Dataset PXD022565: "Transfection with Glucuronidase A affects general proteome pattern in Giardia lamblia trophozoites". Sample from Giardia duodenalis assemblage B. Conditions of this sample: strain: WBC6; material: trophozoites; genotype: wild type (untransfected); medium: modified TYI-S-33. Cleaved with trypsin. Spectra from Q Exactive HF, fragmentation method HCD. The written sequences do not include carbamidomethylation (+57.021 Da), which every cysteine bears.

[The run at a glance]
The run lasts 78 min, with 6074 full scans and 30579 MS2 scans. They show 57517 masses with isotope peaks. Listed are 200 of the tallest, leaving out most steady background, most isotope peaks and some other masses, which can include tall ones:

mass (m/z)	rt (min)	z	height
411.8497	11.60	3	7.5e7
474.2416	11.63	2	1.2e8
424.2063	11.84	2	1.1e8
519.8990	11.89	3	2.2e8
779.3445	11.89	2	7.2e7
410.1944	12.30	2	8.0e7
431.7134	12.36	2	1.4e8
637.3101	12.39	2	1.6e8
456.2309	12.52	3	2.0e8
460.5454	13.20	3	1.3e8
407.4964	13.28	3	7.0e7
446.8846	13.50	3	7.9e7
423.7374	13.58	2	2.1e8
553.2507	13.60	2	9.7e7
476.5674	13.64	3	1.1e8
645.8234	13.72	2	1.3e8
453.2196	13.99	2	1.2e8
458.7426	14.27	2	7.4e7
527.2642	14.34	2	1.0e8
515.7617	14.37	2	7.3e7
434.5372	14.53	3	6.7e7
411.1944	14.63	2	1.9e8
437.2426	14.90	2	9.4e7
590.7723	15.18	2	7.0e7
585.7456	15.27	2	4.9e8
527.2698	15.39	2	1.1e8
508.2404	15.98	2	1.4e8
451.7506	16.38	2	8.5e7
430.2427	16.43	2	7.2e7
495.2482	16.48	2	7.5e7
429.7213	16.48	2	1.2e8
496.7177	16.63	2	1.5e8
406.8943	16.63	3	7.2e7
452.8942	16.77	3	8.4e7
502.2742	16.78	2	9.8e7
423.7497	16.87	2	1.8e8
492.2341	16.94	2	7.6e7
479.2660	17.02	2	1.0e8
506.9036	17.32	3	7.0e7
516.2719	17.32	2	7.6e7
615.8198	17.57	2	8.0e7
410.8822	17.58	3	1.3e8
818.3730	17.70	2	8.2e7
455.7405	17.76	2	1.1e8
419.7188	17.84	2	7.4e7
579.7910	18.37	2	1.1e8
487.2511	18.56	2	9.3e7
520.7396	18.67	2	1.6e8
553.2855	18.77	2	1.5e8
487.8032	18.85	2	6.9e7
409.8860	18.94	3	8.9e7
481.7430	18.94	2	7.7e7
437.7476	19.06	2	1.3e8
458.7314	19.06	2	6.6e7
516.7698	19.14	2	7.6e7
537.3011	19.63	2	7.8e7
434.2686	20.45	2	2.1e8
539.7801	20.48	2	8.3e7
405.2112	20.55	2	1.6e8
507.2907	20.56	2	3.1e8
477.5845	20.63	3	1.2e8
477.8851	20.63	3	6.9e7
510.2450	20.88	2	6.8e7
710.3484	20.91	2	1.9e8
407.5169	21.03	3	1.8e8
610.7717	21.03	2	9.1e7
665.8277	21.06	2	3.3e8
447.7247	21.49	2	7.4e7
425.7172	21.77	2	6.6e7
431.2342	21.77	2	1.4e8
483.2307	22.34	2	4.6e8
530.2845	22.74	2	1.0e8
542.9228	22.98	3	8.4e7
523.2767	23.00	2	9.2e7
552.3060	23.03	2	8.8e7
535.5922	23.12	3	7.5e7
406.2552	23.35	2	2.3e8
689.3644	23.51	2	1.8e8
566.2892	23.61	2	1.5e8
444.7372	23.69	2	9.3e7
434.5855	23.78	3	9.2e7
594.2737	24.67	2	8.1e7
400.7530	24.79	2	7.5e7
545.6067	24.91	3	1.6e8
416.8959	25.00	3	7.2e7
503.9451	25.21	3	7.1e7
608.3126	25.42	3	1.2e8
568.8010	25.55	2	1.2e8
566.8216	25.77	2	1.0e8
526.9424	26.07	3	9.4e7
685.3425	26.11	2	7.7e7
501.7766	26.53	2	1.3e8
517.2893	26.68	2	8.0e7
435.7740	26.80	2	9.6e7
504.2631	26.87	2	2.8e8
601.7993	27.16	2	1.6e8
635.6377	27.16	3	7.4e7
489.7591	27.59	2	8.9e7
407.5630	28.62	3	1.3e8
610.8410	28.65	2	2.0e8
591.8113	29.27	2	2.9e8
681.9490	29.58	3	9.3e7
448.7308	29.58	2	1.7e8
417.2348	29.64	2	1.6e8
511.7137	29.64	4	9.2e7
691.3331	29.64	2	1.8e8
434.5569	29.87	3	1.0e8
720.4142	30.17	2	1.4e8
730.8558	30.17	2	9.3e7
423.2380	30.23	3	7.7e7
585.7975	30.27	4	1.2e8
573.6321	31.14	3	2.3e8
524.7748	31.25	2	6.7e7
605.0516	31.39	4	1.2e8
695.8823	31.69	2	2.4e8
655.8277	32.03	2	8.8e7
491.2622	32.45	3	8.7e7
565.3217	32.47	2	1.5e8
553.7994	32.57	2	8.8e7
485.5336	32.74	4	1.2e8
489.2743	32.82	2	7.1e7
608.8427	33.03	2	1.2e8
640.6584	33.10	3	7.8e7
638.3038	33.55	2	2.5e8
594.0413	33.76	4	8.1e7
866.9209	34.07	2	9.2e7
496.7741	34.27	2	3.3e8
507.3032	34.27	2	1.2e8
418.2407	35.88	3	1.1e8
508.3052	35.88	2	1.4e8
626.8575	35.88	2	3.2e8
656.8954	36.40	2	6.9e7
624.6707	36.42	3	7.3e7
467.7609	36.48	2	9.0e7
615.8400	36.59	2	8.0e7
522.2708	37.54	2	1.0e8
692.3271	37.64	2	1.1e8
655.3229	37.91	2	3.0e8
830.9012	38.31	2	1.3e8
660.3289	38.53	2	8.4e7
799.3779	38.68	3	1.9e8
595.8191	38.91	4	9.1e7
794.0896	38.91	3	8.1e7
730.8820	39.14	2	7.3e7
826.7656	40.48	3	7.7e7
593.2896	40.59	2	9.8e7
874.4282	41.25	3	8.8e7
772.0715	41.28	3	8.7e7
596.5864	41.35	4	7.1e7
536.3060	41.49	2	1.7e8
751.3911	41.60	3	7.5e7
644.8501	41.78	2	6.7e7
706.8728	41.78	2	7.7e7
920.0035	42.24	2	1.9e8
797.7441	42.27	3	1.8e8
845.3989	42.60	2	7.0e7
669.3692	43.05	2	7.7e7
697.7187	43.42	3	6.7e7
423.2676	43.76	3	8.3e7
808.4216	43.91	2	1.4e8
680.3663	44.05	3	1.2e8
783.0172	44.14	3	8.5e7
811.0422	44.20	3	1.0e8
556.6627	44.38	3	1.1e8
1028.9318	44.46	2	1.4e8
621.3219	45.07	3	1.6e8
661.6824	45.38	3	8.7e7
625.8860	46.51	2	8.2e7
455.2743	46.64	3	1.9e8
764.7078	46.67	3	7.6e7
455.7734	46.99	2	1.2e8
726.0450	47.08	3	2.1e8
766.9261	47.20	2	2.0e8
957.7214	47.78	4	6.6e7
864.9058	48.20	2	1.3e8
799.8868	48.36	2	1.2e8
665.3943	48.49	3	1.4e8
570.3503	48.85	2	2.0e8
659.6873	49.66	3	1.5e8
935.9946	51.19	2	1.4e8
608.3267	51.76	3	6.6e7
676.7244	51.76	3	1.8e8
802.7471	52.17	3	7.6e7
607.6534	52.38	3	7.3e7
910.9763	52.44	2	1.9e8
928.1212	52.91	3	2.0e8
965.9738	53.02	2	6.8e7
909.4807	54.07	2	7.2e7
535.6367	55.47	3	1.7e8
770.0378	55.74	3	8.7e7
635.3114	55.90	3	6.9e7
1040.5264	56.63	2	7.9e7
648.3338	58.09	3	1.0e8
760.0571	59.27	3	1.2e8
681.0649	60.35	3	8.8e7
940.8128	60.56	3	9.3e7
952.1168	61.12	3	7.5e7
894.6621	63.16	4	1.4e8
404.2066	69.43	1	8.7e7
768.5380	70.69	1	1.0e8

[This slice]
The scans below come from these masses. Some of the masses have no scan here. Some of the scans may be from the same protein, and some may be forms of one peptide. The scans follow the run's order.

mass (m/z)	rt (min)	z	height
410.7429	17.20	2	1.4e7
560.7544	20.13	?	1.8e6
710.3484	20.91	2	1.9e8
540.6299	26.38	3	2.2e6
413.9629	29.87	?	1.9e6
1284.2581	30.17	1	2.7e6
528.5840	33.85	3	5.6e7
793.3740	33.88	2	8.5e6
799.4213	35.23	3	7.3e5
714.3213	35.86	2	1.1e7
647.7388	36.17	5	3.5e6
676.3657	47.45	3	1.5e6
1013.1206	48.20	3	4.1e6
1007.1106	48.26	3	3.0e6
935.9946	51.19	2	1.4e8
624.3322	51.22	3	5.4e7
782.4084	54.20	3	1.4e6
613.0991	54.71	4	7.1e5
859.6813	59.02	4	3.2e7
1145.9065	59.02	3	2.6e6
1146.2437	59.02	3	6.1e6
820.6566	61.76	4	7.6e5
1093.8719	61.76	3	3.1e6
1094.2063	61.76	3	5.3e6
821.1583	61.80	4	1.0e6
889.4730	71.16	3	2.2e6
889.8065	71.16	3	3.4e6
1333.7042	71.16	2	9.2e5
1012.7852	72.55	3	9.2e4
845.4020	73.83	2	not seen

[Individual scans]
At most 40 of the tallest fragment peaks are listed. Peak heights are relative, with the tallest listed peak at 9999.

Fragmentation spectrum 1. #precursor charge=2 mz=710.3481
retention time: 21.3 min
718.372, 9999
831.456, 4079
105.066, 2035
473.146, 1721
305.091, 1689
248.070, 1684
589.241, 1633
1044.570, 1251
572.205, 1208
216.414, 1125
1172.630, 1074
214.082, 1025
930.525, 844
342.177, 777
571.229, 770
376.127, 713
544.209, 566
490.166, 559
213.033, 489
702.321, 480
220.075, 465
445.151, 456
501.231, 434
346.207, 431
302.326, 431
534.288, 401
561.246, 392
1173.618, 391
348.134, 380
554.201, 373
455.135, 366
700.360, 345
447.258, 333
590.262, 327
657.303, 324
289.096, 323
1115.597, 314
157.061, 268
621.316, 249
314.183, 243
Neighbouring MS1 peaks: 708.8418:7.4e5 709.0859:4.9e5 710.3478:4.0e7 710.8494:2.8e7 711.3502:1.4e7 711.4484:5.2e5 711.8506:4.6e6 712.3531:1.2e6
Putative peptide: SCGANVIPSSTGAAK, confident
Peaks accounted for:
| m/z | ion |
|---|---|
| 346.207 | y4 |
| 447.258 | y5 |
| 534.288 | y6 |
| 621.316 | y7 |
| 718.372 | y8 |
| 831.456 | y9 |
| 930.525 | y10 |
| 1044.570 | y11 |
| 1115.597 | y12 |
| 1172.630 | y13 |
| 248.070 | b2 |
| 305.091 | b3 |
| 376.127 | b4 |
| 490.166 | b5 |
| 589.241 | b6 |
| 702.321 | b7 |
| 700.360 | y8-H2O |
| 473.146 | b5-NH3 |
| 571.229 | b6-H2O |
| 572.205 | b6-NH3 |
| 220.075 | a2 |
| 348.134 | a4 |
| 561.246 | a6 |
| 289.096 | internal CGA |
| 342.177 | internal GANV |
| 501.231 | internal PSSTGA |

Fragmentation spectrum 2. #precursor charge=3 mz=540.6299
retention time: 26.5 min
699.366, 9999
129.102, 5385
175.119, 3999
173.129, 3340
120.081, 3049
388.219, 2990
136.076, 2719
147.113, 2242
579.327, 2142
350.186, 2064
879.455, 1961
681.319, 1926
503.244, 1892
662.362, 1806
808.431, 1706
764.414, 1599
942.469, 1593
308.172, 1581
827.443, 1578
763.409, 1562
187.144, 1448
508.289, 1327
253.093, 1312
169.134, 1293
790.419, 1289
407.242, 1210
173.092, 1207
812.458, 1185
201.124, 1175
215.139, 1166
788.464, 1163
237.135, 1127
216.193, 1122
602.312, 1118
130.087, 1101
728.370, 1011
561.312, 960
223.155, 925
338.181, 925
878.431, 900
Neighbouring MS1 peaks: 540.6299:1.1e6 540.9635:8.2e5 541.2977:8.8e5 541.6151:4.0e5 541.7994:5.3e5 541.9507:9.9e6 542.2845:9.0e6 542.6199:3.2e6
Putative peptide: VHAVTATQLPVDGPSK, confident
Peaks accounted for:
| m/z | ion |
|---|---|
| 147.113 | y1 |
| 388.219 | y4 |
| 503.244 | y5 |
| 602.312 | y6 |
| 699.366 | y7 |
| 350.186 | y7 2+ |
| 812.458 | y8 |
| 237.135 | b2 |
| 308.172 | b3 |
| 407.242 | b4 |
| 508.289 | b5 |
| 579.327 | b6 |
| 808.431 | b8 |
| 129.102 | y1-H2O |
| 130.087 | y1-NH3 |
| 561.312 | b6-H2O |
| 662.362 | b7-H2O |
| 790.419 | b8-H2O |
| 173.092 | internal TA |
| 173.129 | internal VT-CO |
| 201.124 | internal VT |

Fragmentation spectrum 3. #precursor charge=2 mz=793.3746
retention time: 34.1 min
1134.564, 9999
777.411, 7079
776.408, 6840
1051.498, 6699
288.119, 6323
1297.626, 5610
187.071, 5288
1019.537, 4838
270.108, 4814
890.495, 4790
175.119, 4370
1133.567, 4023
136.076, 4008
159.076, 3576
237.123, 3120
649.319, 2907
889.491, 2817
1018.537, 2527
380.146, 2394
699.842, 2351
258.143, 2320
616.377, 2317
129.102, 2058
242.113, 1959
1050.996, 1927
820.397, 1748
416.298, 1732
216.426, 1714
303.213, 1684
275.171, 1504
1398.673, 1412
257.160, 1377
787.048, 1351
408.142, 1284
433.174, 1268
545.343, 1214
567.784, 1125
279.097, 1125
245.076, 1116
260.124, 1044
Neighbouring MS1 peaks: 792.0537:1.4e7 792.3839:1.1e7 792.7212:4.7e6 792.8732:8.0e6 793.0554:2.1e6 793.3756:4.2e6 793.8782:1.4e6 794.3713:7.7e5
Putative peptide: DATYDEICAEIKR via the M+2 peak, confident
Peaks accounted for:
| m/z | ion |
|---|---|
| 175.119 | y1 |
| 303.213 | y2 |
| 416.298 | y3 |
| 545.343 | y4 |
| 616.377 | y5 |
| 776.408 | y6 |
| 889.491 | y7 |
| 1018.537 | y8 |
| 1133.567 | y9 |
| 187.071 | b2 |
| 288.119 | b3 |
| 270.108 | b3-H2O |
| 433.174 | b4-H2O |
| 159.076 | a2 |
| 260.124 | a3 |
| 245.076 | internal DE |
| 279.097 | internal YD |
| 380.146 | internal TYD |
| 408.142 | internal YDE |
| 136.076 | immonium Y |
| 777.411 | y6 M+1 |
| 890.495 | y7 M+1 |
| 1019.537 | y8 M+1 |
| 1134.564 | y9 M+1 |

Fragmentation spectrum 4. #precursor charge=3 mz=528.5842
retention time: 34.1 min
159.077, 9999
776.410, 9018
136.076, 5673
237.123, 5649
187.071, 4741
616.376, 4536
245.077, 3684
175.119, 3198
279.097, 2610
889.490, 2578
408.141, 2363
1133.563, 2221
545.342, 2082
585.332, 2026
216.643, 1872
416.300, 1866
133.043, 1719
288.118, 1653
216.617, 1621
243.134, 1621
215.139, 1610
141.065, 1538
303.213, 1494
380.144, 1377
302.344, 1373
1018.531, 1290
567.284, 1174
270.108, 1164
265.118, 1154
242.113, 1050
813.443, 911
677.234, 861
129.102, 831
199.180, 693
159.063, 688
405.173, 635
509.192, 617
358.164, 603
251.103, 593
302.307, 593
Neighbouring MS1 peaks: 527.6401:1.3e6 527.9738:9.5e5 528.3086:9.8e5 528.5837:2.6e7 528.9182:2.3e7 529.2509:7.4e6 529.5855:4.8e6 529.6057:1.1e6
Putative peptide: DATYDEICAEIKR, confident
Peaks accounted for:
| m/z | ion |
|---|---|
| 175.119 | y1 |
| 303.213 | y2 |
| 416.300 | y3 |
| 545.342 | y4 |
| 616.376 | y5 |
| 776.410 | y6 |
| 889.490 | y7 |
| 1018.531 | y8 |
| 1133.563 | y9 |
| 567.284 | y9 2+ |
| 187.071 | b2 |
| 288.118 | b3 |
| 270.108 | b3-H2O |
| 677.234 | b6-H2O |
| 159.077 | a2 |
| 215.139 | internal EI-CO |
| 237.123 | internal TY-CO |
| 243.134 | internal EI |
| 245.077 | internal DE |
| 251.103 | internal YD-CO |
| 265.118 | internal TY |
| 279.097 | internal YD |
| 380.144 | internal TYD |
| 408.141 | internal YDE |
| 133.043 | immonium C(cam) |
| 136.076 | immonium Y |

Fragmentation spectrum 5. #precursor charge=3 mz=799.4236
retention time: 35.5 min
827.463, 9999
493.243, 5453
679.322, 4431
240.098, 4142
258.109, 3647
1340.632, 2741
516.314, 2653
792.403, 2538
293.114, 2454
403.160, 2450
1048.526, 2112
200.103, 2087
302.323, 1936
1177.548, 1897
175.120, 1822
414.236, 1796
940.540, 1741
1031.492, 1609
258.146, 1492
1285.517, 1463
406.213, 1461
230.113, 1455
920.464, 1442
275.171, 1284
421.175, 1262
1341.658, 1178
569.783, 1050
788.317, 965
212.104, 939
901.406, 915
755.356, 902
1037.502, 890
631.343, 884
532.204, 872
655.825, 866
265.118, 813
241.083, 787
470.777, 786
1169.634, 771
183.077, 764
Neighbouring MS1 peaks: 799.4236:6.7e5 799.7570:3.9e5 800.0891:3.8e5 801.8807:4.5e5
Putative peptide: EGLM(+15.99)TTVHAVTATQLPVDGPSKK, tentative
Peaks accounted for:
| m/z | ion |
|---|---|
| 516.314 | y5 |
| 631.343 | y6 |
| 827.463 | y8 |
| 414.236 | y8 2+ |
| 940.540 | y9 |
| 470.777 | y9 2+ |
| 1037.502 | b10-H2O |
| 569.783 | b11-H2O 2+ |
| 655.825 | b13-H2O 2+ |

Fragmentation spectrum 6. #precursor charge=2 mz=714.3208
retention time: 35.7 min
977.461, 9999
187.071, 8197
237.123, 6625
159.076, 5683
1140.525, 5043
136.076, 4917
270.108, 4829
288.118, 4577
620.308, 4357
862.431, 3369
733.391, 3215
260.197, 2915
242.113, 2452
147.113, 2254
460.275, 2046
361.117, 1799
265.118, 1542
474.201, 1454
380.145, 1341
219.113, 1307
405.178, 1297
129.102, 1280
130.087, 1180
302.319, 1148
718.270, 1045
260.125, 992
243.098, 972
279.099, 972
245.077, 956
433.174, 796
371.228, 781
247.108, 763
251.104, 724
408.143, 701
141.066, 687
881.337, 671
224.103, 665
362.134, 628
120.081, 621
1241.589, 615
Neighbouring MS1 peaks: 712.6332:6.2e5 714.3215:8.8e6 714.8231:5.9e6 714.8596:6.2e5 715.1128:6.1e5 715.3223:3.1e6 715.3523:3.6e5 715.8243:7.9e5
Relative to scan 4, the neutral mass is about 156.10 Da lighter. The peaks in common include scan 4's b2 and b3. Shifted by that mass: scan 4's y2 to 147.113 (y1 here), y3 to 260.197 (y2 here), y5 to 460.275 (y4 here), y6 to 620.308 (y5 here), y7 to 733.391 (y6 here).
Putative peptide: DATYDEICAEIK, confident
Peaks accounted for:
| m/z | ion |
|---|---|
| 147.113 | y1 |
| 260.197 | y2 |
| 460.275 | y4 |
| 620.308 | y5 |
| 733.391 | y6 |
| 862.431 | y7 |
| 977.461 | y8 |
| 1140.525 | y9 |
| 187.071 | b2 |
| 288.118 | b3 |
| 129.102 | y1-H2O |
| 130.087 | y1-NH3 |
| 371.228 | y3-H2O |
| 270.108 | b3-H2O |
| 433.174 | b4-H2O |
| 159.076 | a2 |
| 260.125 | a3 |
| 237.123 | internal TY-CO |
| 245.077 | internal DE |
| 247.108 | internal TY-H2O |
| 251.104 | internal YD-CO |
| 265.118 | internal TY |
| 279.099 | internal YD |
| 361.117 | internal CAE |
| 362.134 | internal TYD-H2O |
| 380.145 | internal TYD |
| 408.143 | internal YDE |
| 474.201 | internal EICA |
| 136.076 | immonium Y |

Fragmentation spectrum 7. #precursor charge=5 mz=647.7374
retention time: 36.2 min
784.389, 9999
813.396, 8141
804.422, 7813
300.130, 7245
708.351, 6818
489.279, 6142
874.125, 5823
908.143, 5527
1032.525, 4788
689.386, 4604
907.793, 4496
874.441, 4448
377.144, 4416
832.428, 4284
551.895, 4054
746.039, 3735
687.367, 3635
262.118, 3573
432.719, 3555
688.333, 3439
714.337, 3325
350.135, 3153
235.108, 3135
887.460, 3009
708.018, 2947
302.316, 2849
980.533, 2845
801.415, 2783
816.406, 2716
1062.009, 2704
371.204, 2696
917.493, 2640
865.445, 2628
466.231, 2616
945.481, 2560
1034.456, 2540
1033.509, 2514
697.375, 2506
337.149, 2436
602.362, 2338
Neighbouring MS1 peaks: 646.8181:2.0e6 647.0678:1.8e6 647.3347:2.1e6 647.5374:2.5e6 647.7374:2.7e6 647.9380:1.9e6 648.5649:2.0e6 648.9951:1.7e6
Putative peptide: ANNVLTN(+0.98)GRPGSMGSLGNVLNHESTVRPVNK via the M+1 peak, doubtful; alternatively ANNVLTNGRPGSMGSLGNVLNHESTVRPVNK via the M+2 peak, doubtful; alternatively ANNVLTNGRPGSMGSLGN(+0.98)VLNHESTVRPVNK via the M+1 peak, doubtful
Peaks accounted for (top candidate):
| m/z | ion |
|---|---|
| 697.375 | y12 2+ |
| 908.143 | y26 3+ |
| 300.130 | b3 |
| 874.441 | b26 3+ |

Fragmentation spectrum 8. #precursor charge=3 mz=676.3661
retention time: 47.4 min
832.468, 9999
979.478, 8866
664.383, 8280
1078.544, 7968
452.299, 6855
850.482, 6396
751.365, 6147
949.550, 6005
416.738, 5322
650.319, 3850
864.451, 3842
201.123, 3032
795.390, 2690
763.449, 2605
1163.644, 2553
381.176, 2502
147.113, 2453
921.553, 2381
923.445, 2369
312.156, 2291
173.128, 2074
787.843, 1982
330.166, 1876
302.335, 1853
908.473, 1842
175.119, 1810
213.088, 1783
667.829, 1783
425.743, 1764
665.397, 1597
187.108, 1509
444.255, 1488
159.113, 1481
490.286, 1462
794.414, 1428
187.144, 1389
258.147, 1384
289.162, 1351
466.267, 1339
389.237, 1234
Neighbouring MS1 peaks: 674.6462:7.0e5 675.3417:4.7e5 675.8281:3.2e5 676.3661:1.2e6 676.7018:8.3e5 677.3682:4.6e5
Putative peptide: RVPVPDVSVVDLTCTLEK, confident
Peaks accounted for:
| m/z | ion |
|---|---|
| 147.113 | y1 |
| 389.237 | y3 |
| 490.286 | y4 |
| 650.319 | y5 |
| 751.365 | y6 |
| 864.451 | y7 |
| 979.478 | y8 |
| 1078.544 | y9 |
| 452.299 | b4 |
| 664.383 | b6 |
| 763.449 | b7 |
| 850.482 | b8 |
| 425.743 | b8 2+ |
| 949.550 | b9 |
| 1163.644 | b11 |
| 258.147 | y2-H2O |
| 832.468 | b8-H2O |
| 416.738 | b8-H2O 2+ |
| 466.267 | b9-H2O 2+ |
| 921.553 | a9 |
| 159.113 | internal VS-CO |
| 187.108 | internal VS |
| 213.088 | internal PD |
| 312.156 | internal VPD |
| 330.166 | internal DLT |

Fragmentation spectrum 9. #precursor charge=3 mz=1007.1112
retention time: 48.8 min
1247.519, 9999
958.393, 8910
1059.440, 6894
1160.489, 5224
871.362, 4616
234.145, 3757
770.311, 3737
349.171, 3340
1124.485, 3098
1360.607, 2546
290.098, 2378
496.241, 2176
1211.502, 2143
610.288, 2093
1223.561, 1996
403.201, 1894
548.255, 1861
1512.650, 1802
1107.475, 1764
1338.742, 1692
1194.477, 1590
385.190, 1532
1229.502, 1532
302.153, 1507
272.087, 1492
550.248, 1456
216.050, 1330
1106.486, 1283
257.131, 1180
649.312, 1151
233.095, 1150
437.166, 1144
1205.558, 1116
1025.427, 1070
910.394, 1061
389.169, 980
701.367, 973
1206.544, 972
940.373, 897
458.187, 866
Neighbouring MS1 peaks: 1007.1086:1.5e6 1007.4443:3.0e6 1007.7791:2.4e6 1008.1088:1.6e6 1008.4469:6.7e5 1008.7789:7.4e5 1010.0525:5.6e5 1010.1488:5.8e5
Putative peptide: GIMTYTNEDVVSSDFLSTTSTCNFDSK, confident
Peaks accounted for:
| m/z | ion |
|---|---|
| 234.145 | y2 |
| 349.171 | y3 |
| 496.241 | y4 |
| 610.288 | y5 |
| 770.311 | y6 |
| 871.362 | y7 |
| 958.393 | y8 |
| 1059.440 | y9 |
| 1160.489 | y10 |
| 1247.519 | y11 |
| 1360.607 | y12 |
| 302.153 | b3 |
| 403.201 | b4 |
| 910.394 | b8 |
| 1025.427 | b9 |
| 1124.485 | b10 |
| 1223.561 | b11 |
| 1512.650 | b14 |
| 1229.502 | y11-H2O |
| 385.190 | b4-H2O |
| 548.255 | b5-H2O |
| 1106.486 | b10-H2O |
| 1107.475 | b10-NH3 |
| 1205.558 | b11-H2O |
| 1206.544 | b11-NH3 |
| 233.095 | internal MT |
| 272.087 | internal SSD-H2O |
| 290.098 | internal SSD |
| 389.169 | internal VSSD |
| 437.166 | internal SSDF |
| 458.187 | internal NEDV |

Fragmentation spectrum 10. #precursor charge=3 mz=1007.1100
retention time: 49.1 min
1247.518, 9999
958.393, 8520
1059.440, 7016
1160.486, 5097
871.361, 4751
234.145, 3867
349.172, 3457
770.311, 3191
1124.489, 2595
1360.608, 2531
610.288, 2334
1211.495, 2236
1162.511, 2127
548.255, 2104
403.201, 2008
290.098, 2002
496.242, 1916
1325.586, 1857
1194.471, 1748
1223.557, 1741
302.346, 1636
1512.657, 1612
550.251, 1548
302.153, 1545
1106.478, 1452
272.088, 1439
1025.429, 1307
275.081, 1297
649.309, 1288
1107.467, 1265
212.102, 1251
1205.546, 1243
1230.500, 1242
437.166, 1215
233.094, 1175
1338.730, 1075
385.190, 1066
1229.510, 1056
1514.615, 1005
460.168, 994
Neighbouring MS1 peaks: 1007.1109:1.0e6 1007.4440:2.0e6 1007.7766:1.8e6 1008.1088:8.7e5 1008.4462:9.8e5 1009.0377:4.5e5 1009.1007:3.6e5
Same precursor as scan 9 and at about the same time. The peaks in common include scan 9's y5, y6, y7, y8, y9, y10, y11 and y12.
Putative peptide: GIMTYTNEDVVSSDFLSTTSTCNFDSK, confident
Peaks accounted for:
| m/z | ion |
|---|---|
| 234.145 | y2 |
| 349.172 | y3 |
| 496.242 | y4 |
| 610.288 | y5 |
| 770.311 | y6 |
| 871.361 | y7 |
| 958.393 | y8 |
| 1059.440 | y9 |
| 1160.486 | y10 |
| 1247.518 | y11 |
| 1360.608 | y12 |
| 302.153 | b3 |
| 403.201 | b4 |
| 1025.429 | b9 |
| 1124.489 | b10 |
| 1223.557 | b11 |
| 1512.657 | b14 |
| 1229.510 | y11-H2O |
| 1230.500 | y11-NH3 |
| 385.190 | b4-H2O |
| 548.255 | b5-H2O |
| 649.309 | b6-H2O |
| 1106.478 | b10-H2O |
| 1107.467 | b10-NH3 |
| 1205.546 | b11-H2O |
| 233.094 | internal MT |
| 272.088 | internal SSD-H2O |
| 275.081 | internal CN |
| 290.098 | internal SSD |
| 437.166 | internal SSDF |
| 460.168 | internal TNED |

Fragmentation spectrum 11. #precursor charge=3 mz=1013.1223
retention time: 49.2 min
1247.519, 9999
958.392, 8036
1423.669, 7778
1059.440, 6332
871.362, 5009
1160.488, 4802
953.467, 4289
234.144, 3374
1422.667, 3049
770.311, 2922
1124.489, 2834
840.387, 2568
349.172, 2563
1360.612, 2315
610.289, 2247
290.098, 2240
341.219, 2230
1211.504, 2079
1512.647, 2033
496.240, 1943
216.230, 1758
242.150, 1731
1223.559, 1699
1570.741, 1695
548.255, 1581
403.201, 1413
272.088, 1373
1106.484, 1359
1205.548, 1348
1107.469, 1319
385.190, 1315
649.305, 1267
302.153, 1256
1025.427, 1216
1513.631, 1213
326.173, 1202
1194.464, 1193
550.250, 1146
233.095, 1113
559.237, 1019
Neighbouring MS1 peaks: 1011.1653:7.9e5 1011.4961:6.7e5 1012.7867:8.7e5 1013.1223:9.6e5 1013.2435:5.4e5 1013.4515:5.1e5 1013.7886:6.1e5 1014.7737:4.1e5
Putative peptide: GIM(+15.99)TYTNEDVVSSDFLSTTSTCNFDSK via the M+2 peak, fairly confident; alternatively GIM(+15.99)TYTN(+0.98)EDVVSSDFLSTTSTCNFDSK via the M+1 peak, doubtful
Peaks accounted for (top candidate):
| m/z | ion |
|---|---|
| 234.144 | y2 |
| 349.172 | y3 |
| 496.240 | y4 |
| 610.289 | y5 |
| 770.311 | y6 |
| 871.362 | y7 |
| 958.392 | y8 |
| 1059.440 | y9 |
| 1160.488 | y10 |
| 1247.519 | y11 |
| 1360.612 | y12 |
| 272.088 | internal SSD-H2O |
| 290.098 | internal SSD |

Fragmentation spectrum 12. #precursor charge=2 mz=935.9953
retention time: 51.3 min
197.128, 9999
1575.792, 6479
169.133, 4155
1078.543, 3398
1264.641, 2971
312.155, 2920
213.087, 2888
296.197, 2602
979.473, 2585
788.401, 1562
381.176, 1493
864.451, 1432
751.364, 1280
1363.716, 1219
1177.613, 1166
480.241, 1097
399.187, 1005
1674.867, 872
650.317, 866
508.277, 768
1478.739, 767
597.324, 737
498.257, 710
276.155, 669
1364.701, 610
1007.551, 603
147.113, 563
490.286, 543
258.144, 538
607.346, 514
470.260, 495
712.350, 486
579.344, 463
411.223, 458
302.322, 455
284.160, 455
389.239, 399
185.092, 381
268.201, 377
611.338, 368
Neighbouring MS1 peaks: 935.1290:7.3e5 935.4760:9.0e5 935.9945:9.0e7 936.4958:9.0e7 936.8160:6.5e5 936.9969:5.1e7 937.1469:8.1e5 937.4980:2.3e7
Compared with scan 8, this peptide measures about 156.10 Da lighter. Recurring here: scan 8's y1, y3, y4, y5, y6, y7, y8 and y9. Shifted by that mass: that scan's b4 to 296.197 (b3 here), b6 to 508.277 (b5 here), b7 to 607.346 (b6 here).
Putative peptide: VPVPDVSVVDLTCTLEK, confident
Peaks accounted for:
| m/z | ion |
|---|---|
| 147.113 | y1 |
| 276.155 | y2 |
| 389.239 | y3 |
| 490.286 | y4 |
| 650.317 | y5 |
| 751.364 | y6 |
| 864.451 | y7 |
| 979.473 | y8 |
| 1078.543 | y9 |
| 1177.613 | y10 |
| 1264.641 | y11 |
| 1363.716 | y12 |
| 1478.739 | y13 |
| 1575.792 | y14 |
| 788.401 | y14 2+ |
| 1674.867 | y15 |
| 197.128 | b2 |
| 296.197 | b3 |
| 508.277 | b5 |
| 607.346 | b6 |
| 258.144 | y2-H2O |
| 169.133 | a2 |
| 268.201 | a3 |
| 185.092 | internal PD-CO |
| 213.087 | internal PD |
| 312.155 | internal VPD |
| 399.187 | internal PDVS |
| 411.223 | internal VPDV |
| 498.257 | internal PDVSV |
| 597.324 | internal PDVSVV |

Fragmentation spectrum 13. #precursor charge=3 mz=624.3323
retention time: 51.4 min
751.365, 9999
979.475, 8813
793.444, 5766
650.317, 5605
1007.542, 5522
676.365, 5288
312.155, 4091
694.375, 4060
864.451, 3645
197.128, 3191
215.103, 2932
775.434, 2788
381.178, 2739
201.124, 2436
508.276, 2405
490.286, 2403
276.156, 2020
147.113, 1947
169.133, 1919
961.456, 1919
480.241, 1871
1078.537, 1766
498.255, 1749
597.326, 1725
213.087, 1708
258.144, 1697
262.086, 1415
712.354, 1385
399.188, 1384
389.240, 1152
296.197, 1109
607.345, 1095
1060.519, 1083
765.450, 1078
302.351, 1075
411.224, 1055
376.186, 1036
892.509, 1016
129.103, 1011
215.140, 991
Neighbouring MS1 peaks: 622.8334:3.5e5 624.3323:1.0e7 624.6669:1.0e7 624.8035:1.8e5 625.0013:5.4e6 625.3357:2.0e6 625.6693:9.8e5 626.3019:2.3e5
The same neutral mass as scan 12, at another charge and at about the same time. Recurring here: that scan's y2, y3, y4, y5, y6, y7, y8 and y9.
Putative peptide: VPVPDVSVVDLTCTLEK, confident
Peaks accounted for:
| m/z | ion |
|---|---|
| 147.113 | y1 |
| 276.156 | y2 |
| 389.240 | y3 |
| 490.286 | y4 |
| 650.317 | y5 |
| 751.365 | y6 |
| 376.186 | y6 2+ |
| 864.451 | y7 |
| 979.475 | y8 |
| 1078.537 | y9 |
| 197.128 | b2 |
| 296.197 | b3 |
| 508.276 | b5 |
| 607.345 | b6 |
| 694.375 | b7 |
| 793.444 | b8 |
| 892.509 | b9 |
| 1007.542 | b10 |
| 129.103 | y1-H2O |
| 258.144 | y2-H2O |
| 676.365 | b7-H2O |
| 775.434 | b8-H2O |
| 169.133 | a2 |
| 765.450 | a8 |
| 213.087 | internal PD |
| 215.103 | internal DV |
| 215.140 | internal LT |
| 262.086 | internal TC |
| 312.155 | internal VPD |
| 399.188 | internal PDVS |
| 411.224 | internal VPDV |
| 498.255 | internal PDVSV |
| 597.326 | internal PDVSVV |

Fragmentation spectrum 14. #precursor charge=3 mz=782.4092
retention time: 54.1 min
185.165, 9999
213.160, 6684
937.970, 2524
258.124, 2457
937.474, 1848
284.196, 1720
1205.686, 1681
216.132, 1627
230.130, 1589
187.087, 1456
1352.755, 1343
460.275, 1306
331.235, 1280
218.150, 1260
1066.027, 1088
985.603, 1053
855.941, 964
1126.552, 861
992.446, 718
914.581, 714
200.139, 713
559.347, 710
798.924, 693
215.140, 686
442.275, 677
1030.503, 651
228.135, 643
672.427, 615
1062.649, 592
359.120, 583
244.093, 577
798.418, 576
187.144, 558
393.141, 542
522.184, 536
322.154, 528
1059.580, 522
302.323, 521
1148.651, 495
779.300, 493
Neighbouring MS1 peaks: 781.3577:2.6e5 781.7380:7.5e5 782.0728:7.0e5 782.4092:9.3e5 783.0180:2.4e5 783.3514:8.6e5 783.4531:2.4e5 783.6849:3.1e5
Putative peptide: LVAWYDNEFGYANKLVELAK via the M+2 peak, confident
Peaks accounted for:
| m/z | ion |
|---|---|
| 218.150 | y2 |
| 331.235 | y3 |
| 460.275 | y4 |
| 559.347 | y5 |
| 672.427 | y6 |
| 985.603 | y9 |
| 1148.651 | y10 |
| 1205.686 | y11 |
| 1352.755 | y12 |
| 798.418 | y14 2+ |
| 855.941 | y15 2+ |
| 937.474 | y16 2+ |
| 1030.503 | y17 2+ |
| 1066.027 | y18 2+ |
| 213.160 | b2 |
| 284.196 | b3 |
| 200.139 | y2-H2O |
| 185.165 | a2 |
| 230.130 | internal AW-CO |
| 244.093 | internal NE |
| 258.124 | internal AW |
| 359.120 | internal DNE |
| 393.141 | internal YDN |
| 522.184 | internal YDNE |
| 798.924 | y14 2+ M+1 |
| 937.970 | y16 2+ M+1 |

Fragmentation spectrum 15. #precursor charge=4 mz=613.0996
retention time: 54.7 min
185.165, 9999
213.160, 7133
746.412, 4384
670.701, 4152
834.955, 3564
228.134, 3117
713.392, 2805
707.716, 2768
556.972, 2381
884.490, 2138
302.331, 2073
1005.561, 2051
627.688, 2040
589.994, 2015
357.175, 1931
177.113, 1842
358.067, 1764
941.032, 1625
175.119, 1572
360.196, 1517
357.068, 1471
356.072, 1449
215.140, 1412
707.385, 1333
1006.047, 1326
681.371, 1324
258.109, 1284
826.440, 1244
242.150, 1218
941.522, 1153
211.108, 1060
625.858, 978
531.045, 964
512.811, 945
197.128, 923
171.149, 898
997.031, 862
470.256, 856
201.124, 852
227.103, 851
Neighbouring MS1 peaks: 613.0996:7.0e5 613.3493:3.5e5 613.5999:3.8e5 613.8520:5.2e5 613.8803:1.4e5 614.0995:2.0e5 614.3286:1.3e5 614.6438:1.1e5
Putative peptide: IVVQELVSMLSPERPPFRPVR, fairly confident
Peaks accounted for:
| m/z | ion |
|---|---|
| 175.119 | y1 |
| 512.811 | y8 2+ |
| 625.858 | y10 2+ |
| 834.955 | y14 2+ |
| 556.972 | y14 3+ |
| 884.490 | y15 2+ |
| 589.994 | y15 3+ |
| 941.032 | y16 2+ |
| 627.688 | y16 3+ |
| 1005.561 | y17 2+ |
| 670.701 | y17 3+ |
| 713.392 | y18 3+ |
| 746.412 | y19 3+ |
| 213.160 | b2 |
| 826.440 | y14-NH3 2+ |
| 997.031 | y17-NH3 2+ |
| 185.165 | a2 |
| 197.128 | internal PV |
| 201.124 | internal LS |
| 227.103 | internal PE |
| 228.134 | internal VQ |
| 258.109 | internal QE |
| 357.175 | internal VQE |

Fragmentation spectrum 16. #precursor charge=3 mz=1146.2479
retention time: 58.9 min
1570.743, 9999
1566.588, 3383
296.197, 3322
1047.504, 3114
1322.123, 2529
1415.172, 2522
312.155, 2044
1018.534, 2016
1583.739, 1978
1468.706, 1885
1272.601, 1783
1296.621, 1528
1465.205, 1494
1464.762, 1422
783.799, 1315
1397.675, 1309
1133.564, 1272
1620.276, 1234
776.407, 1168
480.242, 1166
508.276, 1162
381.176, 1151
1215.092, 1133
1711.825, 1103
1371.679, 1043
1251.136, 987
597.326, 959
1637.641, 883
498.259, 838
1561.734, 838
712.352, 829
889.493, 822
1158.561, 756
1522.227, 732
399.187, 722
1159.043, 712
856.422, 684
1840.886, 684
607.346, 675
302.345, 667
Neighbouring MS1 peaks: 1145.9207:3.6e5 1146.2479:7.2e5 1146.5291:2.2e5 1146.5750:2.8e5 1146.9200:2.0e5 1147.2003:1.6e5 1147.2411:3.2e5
Putative peptide: VPVPDVSVVDLTCTLEKDATYDEICAEIKR via the M+1 peak, fairly confident
Peaks accounted for:
| m/z | ion |
|---|---|
| 776.407 | y6 |
| 889.493 | y7 |
| 1018.534 | y8 |
| 1133.564 | y9 |
| 1296.621 | y10 |
| 1397.675 | y11 |
| 1468.706 | y12 |
| 1583.739 | y13 |
| 1711.825 | y14 |
| 856.422 | y14 2+ |
| 1840.886 | y15 |
| 1158.561 | y19 2+ |
| 1215.092 | y20 2+ |
| 1272.601 | y21 2+ |
| 1322.123 | y22 2+ |
| 1371.679 | y23 2+ |
| 1415.172 | y24 2+ |
| 1522.227 | y26 2+ |
| 1570.743 | y27 2+ |
| 1047.504 | y27 3+ |
| 1620.276 | y28 2+ |
| 296.197 | b3 |
| 508.276 | b5 |
| 607.346 | b6 |
| 1561.734 | y27-H2O 2+ |
| 1464.762 | b14-H2O |
| 312.155 | internal VPD |
| 399.187 | internal PDVS |
| 498.259 | internal PDVSV |
| 597.326 | internal PDVSVV |

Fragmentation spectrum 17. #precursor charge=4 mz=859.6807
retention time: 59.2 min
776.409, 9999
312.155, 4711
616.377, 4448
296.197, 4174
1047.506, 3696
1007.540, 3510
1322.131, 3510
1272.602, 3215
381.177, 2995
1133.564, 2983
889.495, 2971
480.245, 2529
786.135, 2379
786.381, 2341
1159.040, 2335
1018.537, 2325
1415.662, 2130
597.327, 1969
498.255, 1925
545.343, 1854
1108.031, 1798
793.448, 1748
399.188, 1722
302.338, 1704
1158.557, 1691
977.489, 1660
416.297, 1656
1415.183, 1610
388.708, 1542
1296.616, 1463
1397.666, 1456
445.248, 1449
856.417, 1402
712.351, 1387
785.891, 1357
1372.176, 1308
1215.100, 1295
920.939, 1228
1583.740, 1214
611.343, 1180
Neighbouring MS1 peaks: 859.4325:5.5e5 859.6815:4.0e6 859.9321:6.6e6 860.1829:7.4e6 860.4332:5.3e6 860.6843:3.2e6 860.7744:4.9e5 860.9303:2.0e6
Relative to scan 13, the neutral mass is about 1564.72 Da heavier. Recurring here: scan 13's b3, b8 and b10. Shifted by that mass, divided by the ion's charge: scan 13's y6 2+ to 1158.557 (y19 2+ here).
Putative peptide: VPVPDVSVVDLTCTLEKDATYDEICAEIKR, confident
Peaks accounted for:
| m/z | ion |
|---|---|
| 416.297 | y3 |
| 545.343 | y4 |
| 616.377 | y5 |
| 776.409 | y6 |
| 388.708 | y6 2+ |
| 889.495 | y7 |
| 445.248 | y7 2+ |
| 1018.537 | y8 |
| 1133.564 | y9 |
| 1296.616 | y10 |
| 1397.666 | y11 |
| 1583.740 | y13 |
| 856.417 | y14 2+ |
| 920.939 | y15 2+ |
| 977.489 | y16 2+ |
| 1108.031 | y18 2+ |
| 1158.557 | y19 2+ |
| 1215.100 | y20 2+ |
| 1272.602 | y21 2+ |
| 1322.131 | y22 2+ |
| 1415.183 | y24 2+ |
| 1047.506 | y27 3+ |
| 296.197 | b3 |
| 793.448 | b8 |
| 1007.540 | b10 |
| 312.155 | internal VPD |
| 399.188 | internal PDVS |
| 498.255 | internal PDVSV |
| 597.327 | internal PDVSVV |

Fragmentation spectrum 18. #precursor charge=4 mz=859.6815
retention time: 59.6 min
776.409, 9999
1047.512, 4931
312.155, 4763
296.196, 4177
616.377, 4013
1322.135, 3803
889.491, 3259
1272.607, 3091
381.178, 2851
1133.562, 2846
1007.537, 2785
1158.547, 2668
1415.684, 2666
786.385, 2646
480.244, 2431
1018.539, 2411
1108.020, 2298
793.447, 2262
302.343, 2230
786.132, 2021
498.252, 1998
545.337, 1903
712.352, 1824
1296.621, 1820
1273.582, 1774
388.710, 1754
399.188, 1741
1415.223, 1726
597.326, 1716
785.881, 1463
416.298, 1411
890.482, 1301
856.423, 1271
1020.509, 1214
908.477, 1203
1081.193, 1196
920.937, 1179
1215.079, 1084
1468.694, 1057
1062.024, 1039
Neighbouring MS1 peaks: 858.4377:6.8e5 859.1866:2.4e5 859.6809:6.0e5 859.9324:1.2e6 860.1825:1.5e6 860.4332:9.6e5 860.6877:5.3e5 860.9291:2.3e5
Same precursor as scan 17 and at about the same time. The peaks in common include that scan's y14 2+, y15 2+, y18 2+, y19 2+, y20 2+, y21 2+, y22 2+ and y27 3+.
Putative peptide: VPVPDVSVVDLTCTLEKDATYDEICAEIKR, confident
Peaks accounted for:
| m/z | ion |
|---|---|
| 416.298 | y3 |
| 545.337 | y4 |
| 616.377 | y5 |
| 776.409 | y6 |
| 388.710 | y6 2+ |
| 889.491 | y7 |
| 1018.539 | y8 |
| 1133.562 | y9 |
| 1296.621 | y10 |
| 1468.694 | y12 |
| 856.423 | y14 2+ |
| 920.937 | y15 2+ |
| 1108.020 | y18 2+ |
| 1158.547 | y19 2+ |
| 1215.079 | y20 2+ |
| 1272.607 | y21 2+ |
| 1322.135 | y22 2+ |
| 1047.512 | y27 3+ |
| 785.881 | y27 4+ |
| 296.196 | b3 |
| 793.447 | b8 |
| 1007.537 | b10 |
| 1062.024 | b20-NH3 2+ |
| 312.155 | internal VPD |
| 399.188 | internal PDVS |
| 498.252 | internal PDVSV |
| 597.326 | internal PDVSVV |
| 786.132 | y27 4+ M+1 |
| 786.385 | y27 4+ M+2 |

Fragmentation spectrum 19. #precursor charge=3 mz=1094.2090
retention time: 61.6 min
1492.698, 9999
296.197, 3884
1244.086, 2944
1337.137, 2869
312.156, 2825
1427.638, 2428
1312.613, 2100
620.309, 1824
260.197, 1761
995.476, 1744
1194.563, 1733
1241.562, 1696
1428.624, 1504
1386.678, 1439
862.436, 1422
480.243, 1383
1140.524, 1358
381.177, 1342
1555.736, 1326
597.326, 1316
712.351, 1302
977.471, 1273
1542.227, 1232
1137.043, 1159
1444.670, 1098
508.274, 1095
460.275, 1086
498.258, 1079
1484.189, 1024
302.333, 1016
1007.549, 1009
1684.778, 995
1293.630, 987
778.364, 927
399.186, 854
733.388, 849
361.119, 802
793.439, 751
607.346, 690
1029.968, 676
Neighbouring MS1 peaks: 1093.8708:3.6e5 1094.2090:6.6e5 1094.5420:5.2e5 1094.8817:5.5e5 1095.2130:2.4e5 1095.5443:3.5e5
Putative peptide: VPVPDVSVVDLTCTLEKDATYDEICAEIK via the M+1 peak, confident
Peaks accounted for:
| m/z | ion |
|---|---|
| 260.197 | y2 |
| 460.275 | y4 |
| 620.309 | y5 |
| 733.388 | y6 |
| 862.436 | y7 |
| 977.471 | y8 |
| 1140.524 | y9 |
| 1241.562 | y10 |
| 1312.613 | y11 |
| 1427.638 | y12 |
| 1555.736 | y13 |
| 778.364 | y13 2+ |
| 1684.778 | y14 |
| 1029.968 | y17 2+ |
| 1137.043 | y19 2+ |
| 1194.563 | y20 2+ |
| 1244.086 | y21 2+ |
| 1293.630 | y22 2+ |
| 1337.137 | y23 2+ |
| 1386.678 | y24 2+ |
| 1492.698 | y26 2+ |
| 995.476 | y26 3+ |
| 1542.227 | y27 2+ |
| 296.197 | b3 |
| 508.274 | b5 |
| 607.346 | b6 |
| 793.439 | b8 |
| 1007.549 | b10 |
| 1484.189 | y26-NH3 2+ |
| 312.156 | internal VPD |
| 361.119 | internal CAE |
| 399.186 | internal PDVS |
| 498.258 | internal PDVSV |
| 597.326 | internal PDVSVV |

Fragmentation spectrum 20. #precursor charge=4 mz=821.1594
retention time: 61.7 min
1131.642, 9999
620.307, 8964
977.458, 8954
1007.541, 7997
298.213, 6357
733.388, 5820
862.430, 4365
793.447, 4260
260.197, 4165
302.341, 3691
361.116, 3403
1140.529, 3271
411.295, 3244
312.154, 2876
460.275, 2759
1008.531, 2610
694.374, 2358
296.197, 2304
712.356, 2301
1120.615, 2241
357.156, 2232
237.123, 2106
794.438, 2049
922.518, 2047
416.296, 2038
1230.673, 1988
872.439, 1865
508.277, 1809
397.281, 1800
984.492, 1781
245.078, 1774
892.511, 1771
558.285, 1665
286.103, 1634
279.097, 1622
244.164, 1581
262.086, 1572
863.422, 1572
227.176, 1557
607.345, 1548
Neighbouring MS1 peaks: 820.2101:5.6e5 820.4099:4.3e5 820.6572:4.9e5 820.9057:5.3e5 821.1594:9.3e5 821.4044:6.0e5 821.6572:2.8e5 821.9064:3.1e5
Putative peptide: VPVPDVSVVDLTCTLEKDATYDEICAEIK via the M+2 peak, confident
Peaks accounted for:
| m/z | ion |
|---|---|
| 260.197 | y2 |
| 460.275 | y4 |
| 620.307 | y5 |
| 733.388 | y6 |
| 862.430 | y7 |
| 977.458 | y8 |
| 1140.529 | y9 |
| 296.197 | b3 |
| 508.277 | b5 |
| 607.345 | b6 |
| 694.374 | b7 |
| 793.447 | b8 |
| 892.511 | b9 |
| 1007.541 | b10 |
| 1120.615 | b11 |
| 984.492 | b18 2+ |
| 245.078 | internal DE |
| 262.086 | internal TC |
| 279.097 | internal YD |
| 312.154 | internal VPD |
| 361.116 | internal CAE |

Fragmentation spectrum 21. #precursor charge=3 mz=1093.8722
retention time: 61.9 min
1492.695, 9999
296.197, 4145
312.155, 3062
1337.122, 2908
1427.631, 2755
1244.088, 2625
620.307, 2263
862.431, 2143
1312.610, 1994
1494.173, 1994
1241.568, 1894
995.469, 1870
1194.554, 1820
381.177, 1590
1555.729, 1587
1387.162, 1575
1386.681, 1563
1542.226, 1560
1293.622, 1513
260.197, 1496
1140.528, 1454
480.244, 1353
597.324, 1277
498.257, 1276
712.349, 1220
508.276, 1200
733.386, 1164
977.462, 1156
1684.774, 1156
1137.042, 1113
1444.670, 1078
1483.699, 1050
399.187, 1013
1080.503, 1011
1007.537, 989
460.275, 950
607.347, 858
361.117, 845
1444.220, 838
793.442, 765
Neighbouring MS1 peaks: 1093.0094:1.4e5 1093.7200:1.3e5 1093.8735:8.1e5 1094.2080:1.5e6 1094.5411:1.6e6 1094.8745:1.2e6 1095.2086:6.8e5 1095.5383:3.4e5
Against scan 17, the neutral mass is about 156.10 Da lighter. Recurring here: scan 17's b3, b8 and b10. Shifted by that mass: scan 17's y3 to 260.197 (y2 here), y5 to 460.275 (y4 here), y6 to 620.307 (y5 here), y7 to 733.386 (y6 here), y8 to 862.431 (y7 here).
Putative peptide: VPVPDVSVVDLTCTLEKDATYDEICAEIK, confident
Peaks accounted for:
| m/z | ion |
|---|---|
| 260.197 | y2 |
| 460.275 | y4 |
| 620.307 | y5 |
| 733.386 | y6 |
| 862.431 | y7 |
| 977.462 | y8 |
| 1140.528 | y9 |
| 1241.568 | y10 |
| 1312.610 | y11 |
| 1427.631 | y12 |
| 1555.729 | y13 |
| 1684.774 | y14 |
| 1080.503 | y18 2+ |
| 1137.042 | y19 2+ |
| 1194.554 | y20 2+ |
| 1244.088 | y21 2+ |
| 1293.622 | y22 2+ |
| 1337.122 | y23 2+ |
| 1386.681 | y24 2+ |
| 1492.695 | y26 2+ |
| 995.469 | y26 3+ |
| 1542.226 | y27 2+ |
| 296.197 | b3 |
| 508.276 | b5 |
| 607.347 | b6 |
| 793.442 | b8 |
| 1007.537 | b10 |
| 1483.699 | y26-H2O 2+ |
| 312.155 | internal VPD |
| 361.117 | internal CAE |
| 399.187 | internal PDVS |
| 498.257 | internal PDVSV |
| 597.324 | internal PDVSVV |

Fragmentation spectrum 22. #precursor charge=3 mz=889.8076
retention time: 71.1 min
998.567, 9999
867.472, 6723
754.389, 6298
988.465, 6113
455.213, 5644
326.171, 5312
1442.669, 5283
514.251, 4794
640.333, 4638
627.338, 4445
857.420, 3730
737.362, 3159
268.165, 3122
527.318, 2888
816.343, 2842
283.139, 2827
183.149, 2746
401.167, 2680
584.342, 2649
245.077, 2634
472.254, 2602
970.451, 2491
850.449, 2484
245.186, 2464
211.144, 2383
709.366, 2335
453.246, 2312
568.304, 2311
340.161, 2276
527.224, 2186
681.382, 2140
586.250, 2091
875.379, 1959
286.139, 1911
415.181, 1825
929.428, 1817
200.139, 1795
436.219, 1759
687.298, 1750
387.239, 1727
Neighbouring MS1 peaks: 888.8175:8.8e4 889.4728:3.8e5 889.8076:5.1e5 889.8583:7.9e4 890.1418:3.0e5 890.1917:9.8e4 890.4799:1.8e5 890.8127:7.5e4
Putative peptide: LDGEVITEMPLDELLPLGFGPANLL via the M+1 peak, fairly confident
Peaks accounted for:
| m/z | ion |
|---|---|
| 245.186 | y2 |
| 527.318 | y5 |
| 584.342 | y6 |
| 998.567 | y10 |
| 286.139 | b3 |
| 415.181 | b4 |
| 514.251 | b5 |
| 627.338 | b6 |
| 857.420 | b8 |
| 988.465 | b9 |
| 1442.669 | b13 |
| 970.451 | b9-H2O |
| 268.165 | internal PLG |
| 283.139 | internal PAN |
| 326.171 | internal PLD |
| 340.161 | internal GPAN |
| 401.167 | internal DGEV |
| 455.213 | internal PLDE |
| 472.254 | internal PLGFG |
| 681.382 | internal PLDELL |

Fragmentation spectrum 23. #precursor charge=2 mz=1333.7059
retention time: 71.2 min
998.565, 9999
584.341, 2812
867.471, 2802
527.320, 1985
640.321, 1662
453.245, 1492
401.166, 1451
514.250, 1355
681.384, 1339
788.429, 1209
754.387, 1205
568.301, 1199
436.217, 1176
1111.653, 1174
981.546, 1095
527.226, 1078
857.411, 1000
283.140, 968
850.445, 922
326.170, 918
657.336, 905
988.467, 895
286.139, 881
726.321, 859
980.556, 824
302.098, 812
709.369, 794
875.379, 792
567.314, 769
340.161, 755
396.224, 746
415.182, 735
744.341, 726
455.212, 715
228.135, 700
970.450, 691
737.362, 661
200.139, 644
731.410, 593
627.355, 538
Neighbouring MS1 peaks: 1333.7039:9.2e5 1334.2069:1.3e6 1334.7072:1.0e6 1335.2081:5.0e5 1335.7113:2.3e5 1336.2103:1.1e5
Putative peptide: LDGEVITEMPLDELLPLGFGPANLL, fairly confident
Peaks accounted for:
| m/z | ion |
|---|---|
| 527.320 | y5 |
| 584.341 | y6 |
| 731.410 | y7 |
| 788.429 | y8 |
| 998.565 | y10 |
| 1111.653 | y11 |
| 286.139 | b3 |
| 415.182 | b4 |
| 514.250 | b5 |
| 988.467 | b9 |
| 567.314 | y6-NH3 |
| 981.546 | y10-NH3 |
| 970.450 | b9-H2O |
| 200.139 | internal NL-CO |
| 228.135 | internal NL |
| 283.140 | internal PAN |
| 302.098 | internal DGE |
| 326.170 | internal PLD |
| 340.161 | internal GPAN |
| 396.224 | internal PANL |
| 401.166 | internal DGEV |
| 455.212 | internal PLDE |
| 568.301 | internal PLDEL |
| 681.384 | internal PLDELL |

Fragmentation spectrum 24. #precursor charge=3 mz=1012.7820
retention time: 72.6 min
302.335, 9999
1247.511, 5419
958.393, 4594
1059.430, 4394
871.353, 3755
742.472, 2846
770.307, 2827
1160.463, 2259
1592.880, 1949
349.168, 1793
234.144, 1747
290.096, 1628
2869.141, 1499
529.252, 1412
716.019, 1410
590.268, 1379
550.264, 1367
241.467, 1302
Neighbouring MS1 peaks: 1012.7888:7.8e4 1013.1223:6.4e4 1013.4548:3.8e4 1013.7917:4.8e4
Putative peptide: GIM(+15.99)TYTNEDVVSSDFLSTTSTCNFDSK via the M+1 peak, fairly confident
Peaks accounted for:
| m/z | ion |
|---|---|
| 234.144 | y2 |
| 349.168 | y3 |
| 770.307 | y6 |
| 871.353 | y7 |
| 958.393 | y8 |
| 1059.430 | y9 |
| 1247.511 | y11 |
| 290.096 | internal SSD |

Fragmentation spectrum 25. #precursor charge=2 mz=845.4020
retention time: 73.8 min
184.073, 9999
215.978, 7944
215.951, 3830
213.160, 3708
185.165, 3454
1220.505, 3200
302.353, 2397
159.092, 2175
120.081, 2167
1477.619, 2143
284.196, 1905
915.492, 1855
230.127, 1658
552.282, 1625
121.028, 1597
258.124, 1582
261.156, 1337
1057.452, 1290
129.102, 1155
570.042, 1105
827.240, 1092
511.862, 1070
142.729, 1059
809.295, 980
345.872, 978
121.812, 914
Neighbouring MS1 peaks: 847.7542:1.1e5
Putative peptide: LVAWYDNEFGYANK, fairly confident
Peaks accounted for:
| m/z | ion |
|---|---|
| 261.156 | y2 |
| 552.282 | y5 |
| 1057.452 | y9 |
| 1220.505 | y10 |
| 1477.619 | y12 |
| 213.160 | b2 |
| 284.196 | b3 |
| 129.102 | y1-H2O |
| 185.165 | a2 |
| 120.081 | immonium F |
| 159.092 | immonium W |

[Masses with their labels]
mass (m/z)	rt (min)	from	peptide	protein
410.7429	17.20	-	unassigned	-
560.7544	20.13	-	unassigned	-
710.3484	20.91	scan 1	SCGANVIPSSTGAAK	Glyceraldehyde-3-phosphate dehydrogenase (A0A132NR14)
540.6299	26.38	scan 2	VHAVTATQLPVDGPSK	Glyceraldehyde-3-phosphate dehydrogenase (A0A132NR14)
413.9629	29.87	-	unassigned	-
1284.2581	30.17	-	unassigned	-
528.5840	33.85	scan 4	DATYDEICAEIKR	Glyceraldehyde-3-phosphate dehydrogenase (A0A132NR14)
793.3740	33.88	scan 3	DATYDEICAEIKR via the M+2 peak	Glyceraldehyde-3-phosphate dehydrogenase (A0A132NR14)
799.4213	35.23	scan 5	EGLM(+15.99)TTVHAVTATQLPVDGPSKK (uncertain)	Glyceraldehyde-3-phosphate dehydrogenase (A0A132NR14), if the peptide is right
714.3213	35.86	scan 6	DATYDEICAEIK	Glyceraldehyde-3-phosphate dehydrogenase (A0A132NR14)
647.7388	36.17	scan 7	ANNVLTN(+0.98)GRPGSMGSLGNVLNHESTVRPVNK via the M+1 peak (only a guess)	-
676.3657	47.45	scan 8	RVPVPDVSVVDLTCTLEK	Glyceraldehyde-3-phosphate dehydrogenase (A0A132NR14)
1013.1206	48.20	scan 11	GIM(+15.99)TYTNEDVVSSDFLSTTSTCNFDSK via the M+2 peak	Glyceraldehyde-3-phosphate dehydrogenase (A0A132NR14)
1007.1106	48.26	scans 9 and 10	GIMTYTNEDVVSSDFLSTTSTCNFDSK	Glyceraldehyde-3-phosphate dehydrogenase (A0A132NR14)
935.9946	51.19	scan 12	VPVPDVSVVDLTCTLEK	Glyceraldehyde-3-phosphate dehydrogenase (A0A132NR14)
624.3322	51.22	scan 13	VPVPDVSVVDLTCTLEK	Glyceraldehyde-3-phosphate dehydrogenase (A0A132NR14)
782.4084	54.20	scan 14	LVAWYDNEFGYANKLVELAK via the M+2 peak	Glyceraldehyde-3-phosphate dehydrogenase (A0A132NR14)
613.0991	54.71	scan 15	IVVQELVSMLSPERPPFRPVR	-
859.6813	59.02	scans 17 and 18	VPVPDVSVVDLTCTLEKDATYDEICAEIKR	Glyceraldehyde-3-phosphate dehydrogenase (A0A132NR14)
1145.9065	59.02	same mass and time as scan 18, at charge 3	VPVPDVSVVDLTCTLEKDATYDEICAEIKR	Glyceraldehyde-3-phosphate dehydrogenase (A0A132NR14)
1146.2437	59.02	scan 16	VPVPDVSVVDLTCTLEKDATYDEICAEIKR via the M+1 peak	Glyceraldehyde-3-phosphate dehydrogenase (A0A132NR14)
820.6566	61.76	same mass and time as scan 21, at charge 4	VPVPDVSVVDLTCTLEKDATYDEICAEIK	Glyceraldehyde-3-phosphate dehydrogenase (A0A132NR14)
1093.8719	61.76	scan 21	VPVPDVSVVDLTCTLEKDATYDEICAEIK	Glyceraldehyde-3-phosphate dehydrogenase (A0A132NR14)
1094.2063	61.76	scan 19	VPVPDVSVVDLTCTLEKDATYDEICAEIK via the M+1 peak	Glyceraldehyde-3-phosphate dehydrogenase (A0A132NR14)
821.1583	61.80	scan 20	VPVPDVSVVDLTCTLEKDATYDEICAEIK via the M+2 peak	Glyceraldehyde-3-phosphate dehydrogenase (A0A132NR14)
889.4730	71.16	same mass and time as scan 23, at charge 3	LDGEVITEMPLDELLPLGFGPANLL	-
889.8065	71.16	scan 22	LDGEVITEMPLDELLPLGFGPANLL via the M+1 peak	-
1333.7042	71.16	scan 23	LDGEVITEMPLDELLPLGFGPANLL	-
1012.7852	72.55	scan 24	GIM(+15.99)TYTNEDVVSSDFLSTTSTCNFDSK via the M+1 peak	Glyceraldehyde-3-phosphate dehydrogenase (A0A132NR14)
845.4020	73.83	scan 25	LVAWYDNEFGYANK	Glyceraldehyde-3-phosphate dehydrogenase (A0A132NR14)

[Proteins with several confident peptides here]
- Scans 1, 2, 3, 4, 6, 8, 9, 10, 11, 12, 13, 14, 16, 17, 18, 19, 20, 21, 24 and 25: 11 peptides of Glyceraldehyde-3-phosphate dehydrogenase (QR46_3453, A0A132NR14). These scans cover residues 178-193, 201-215, 234-264, 272-298 and 310-329 of its 336 residues. Scan 5 may belong here too.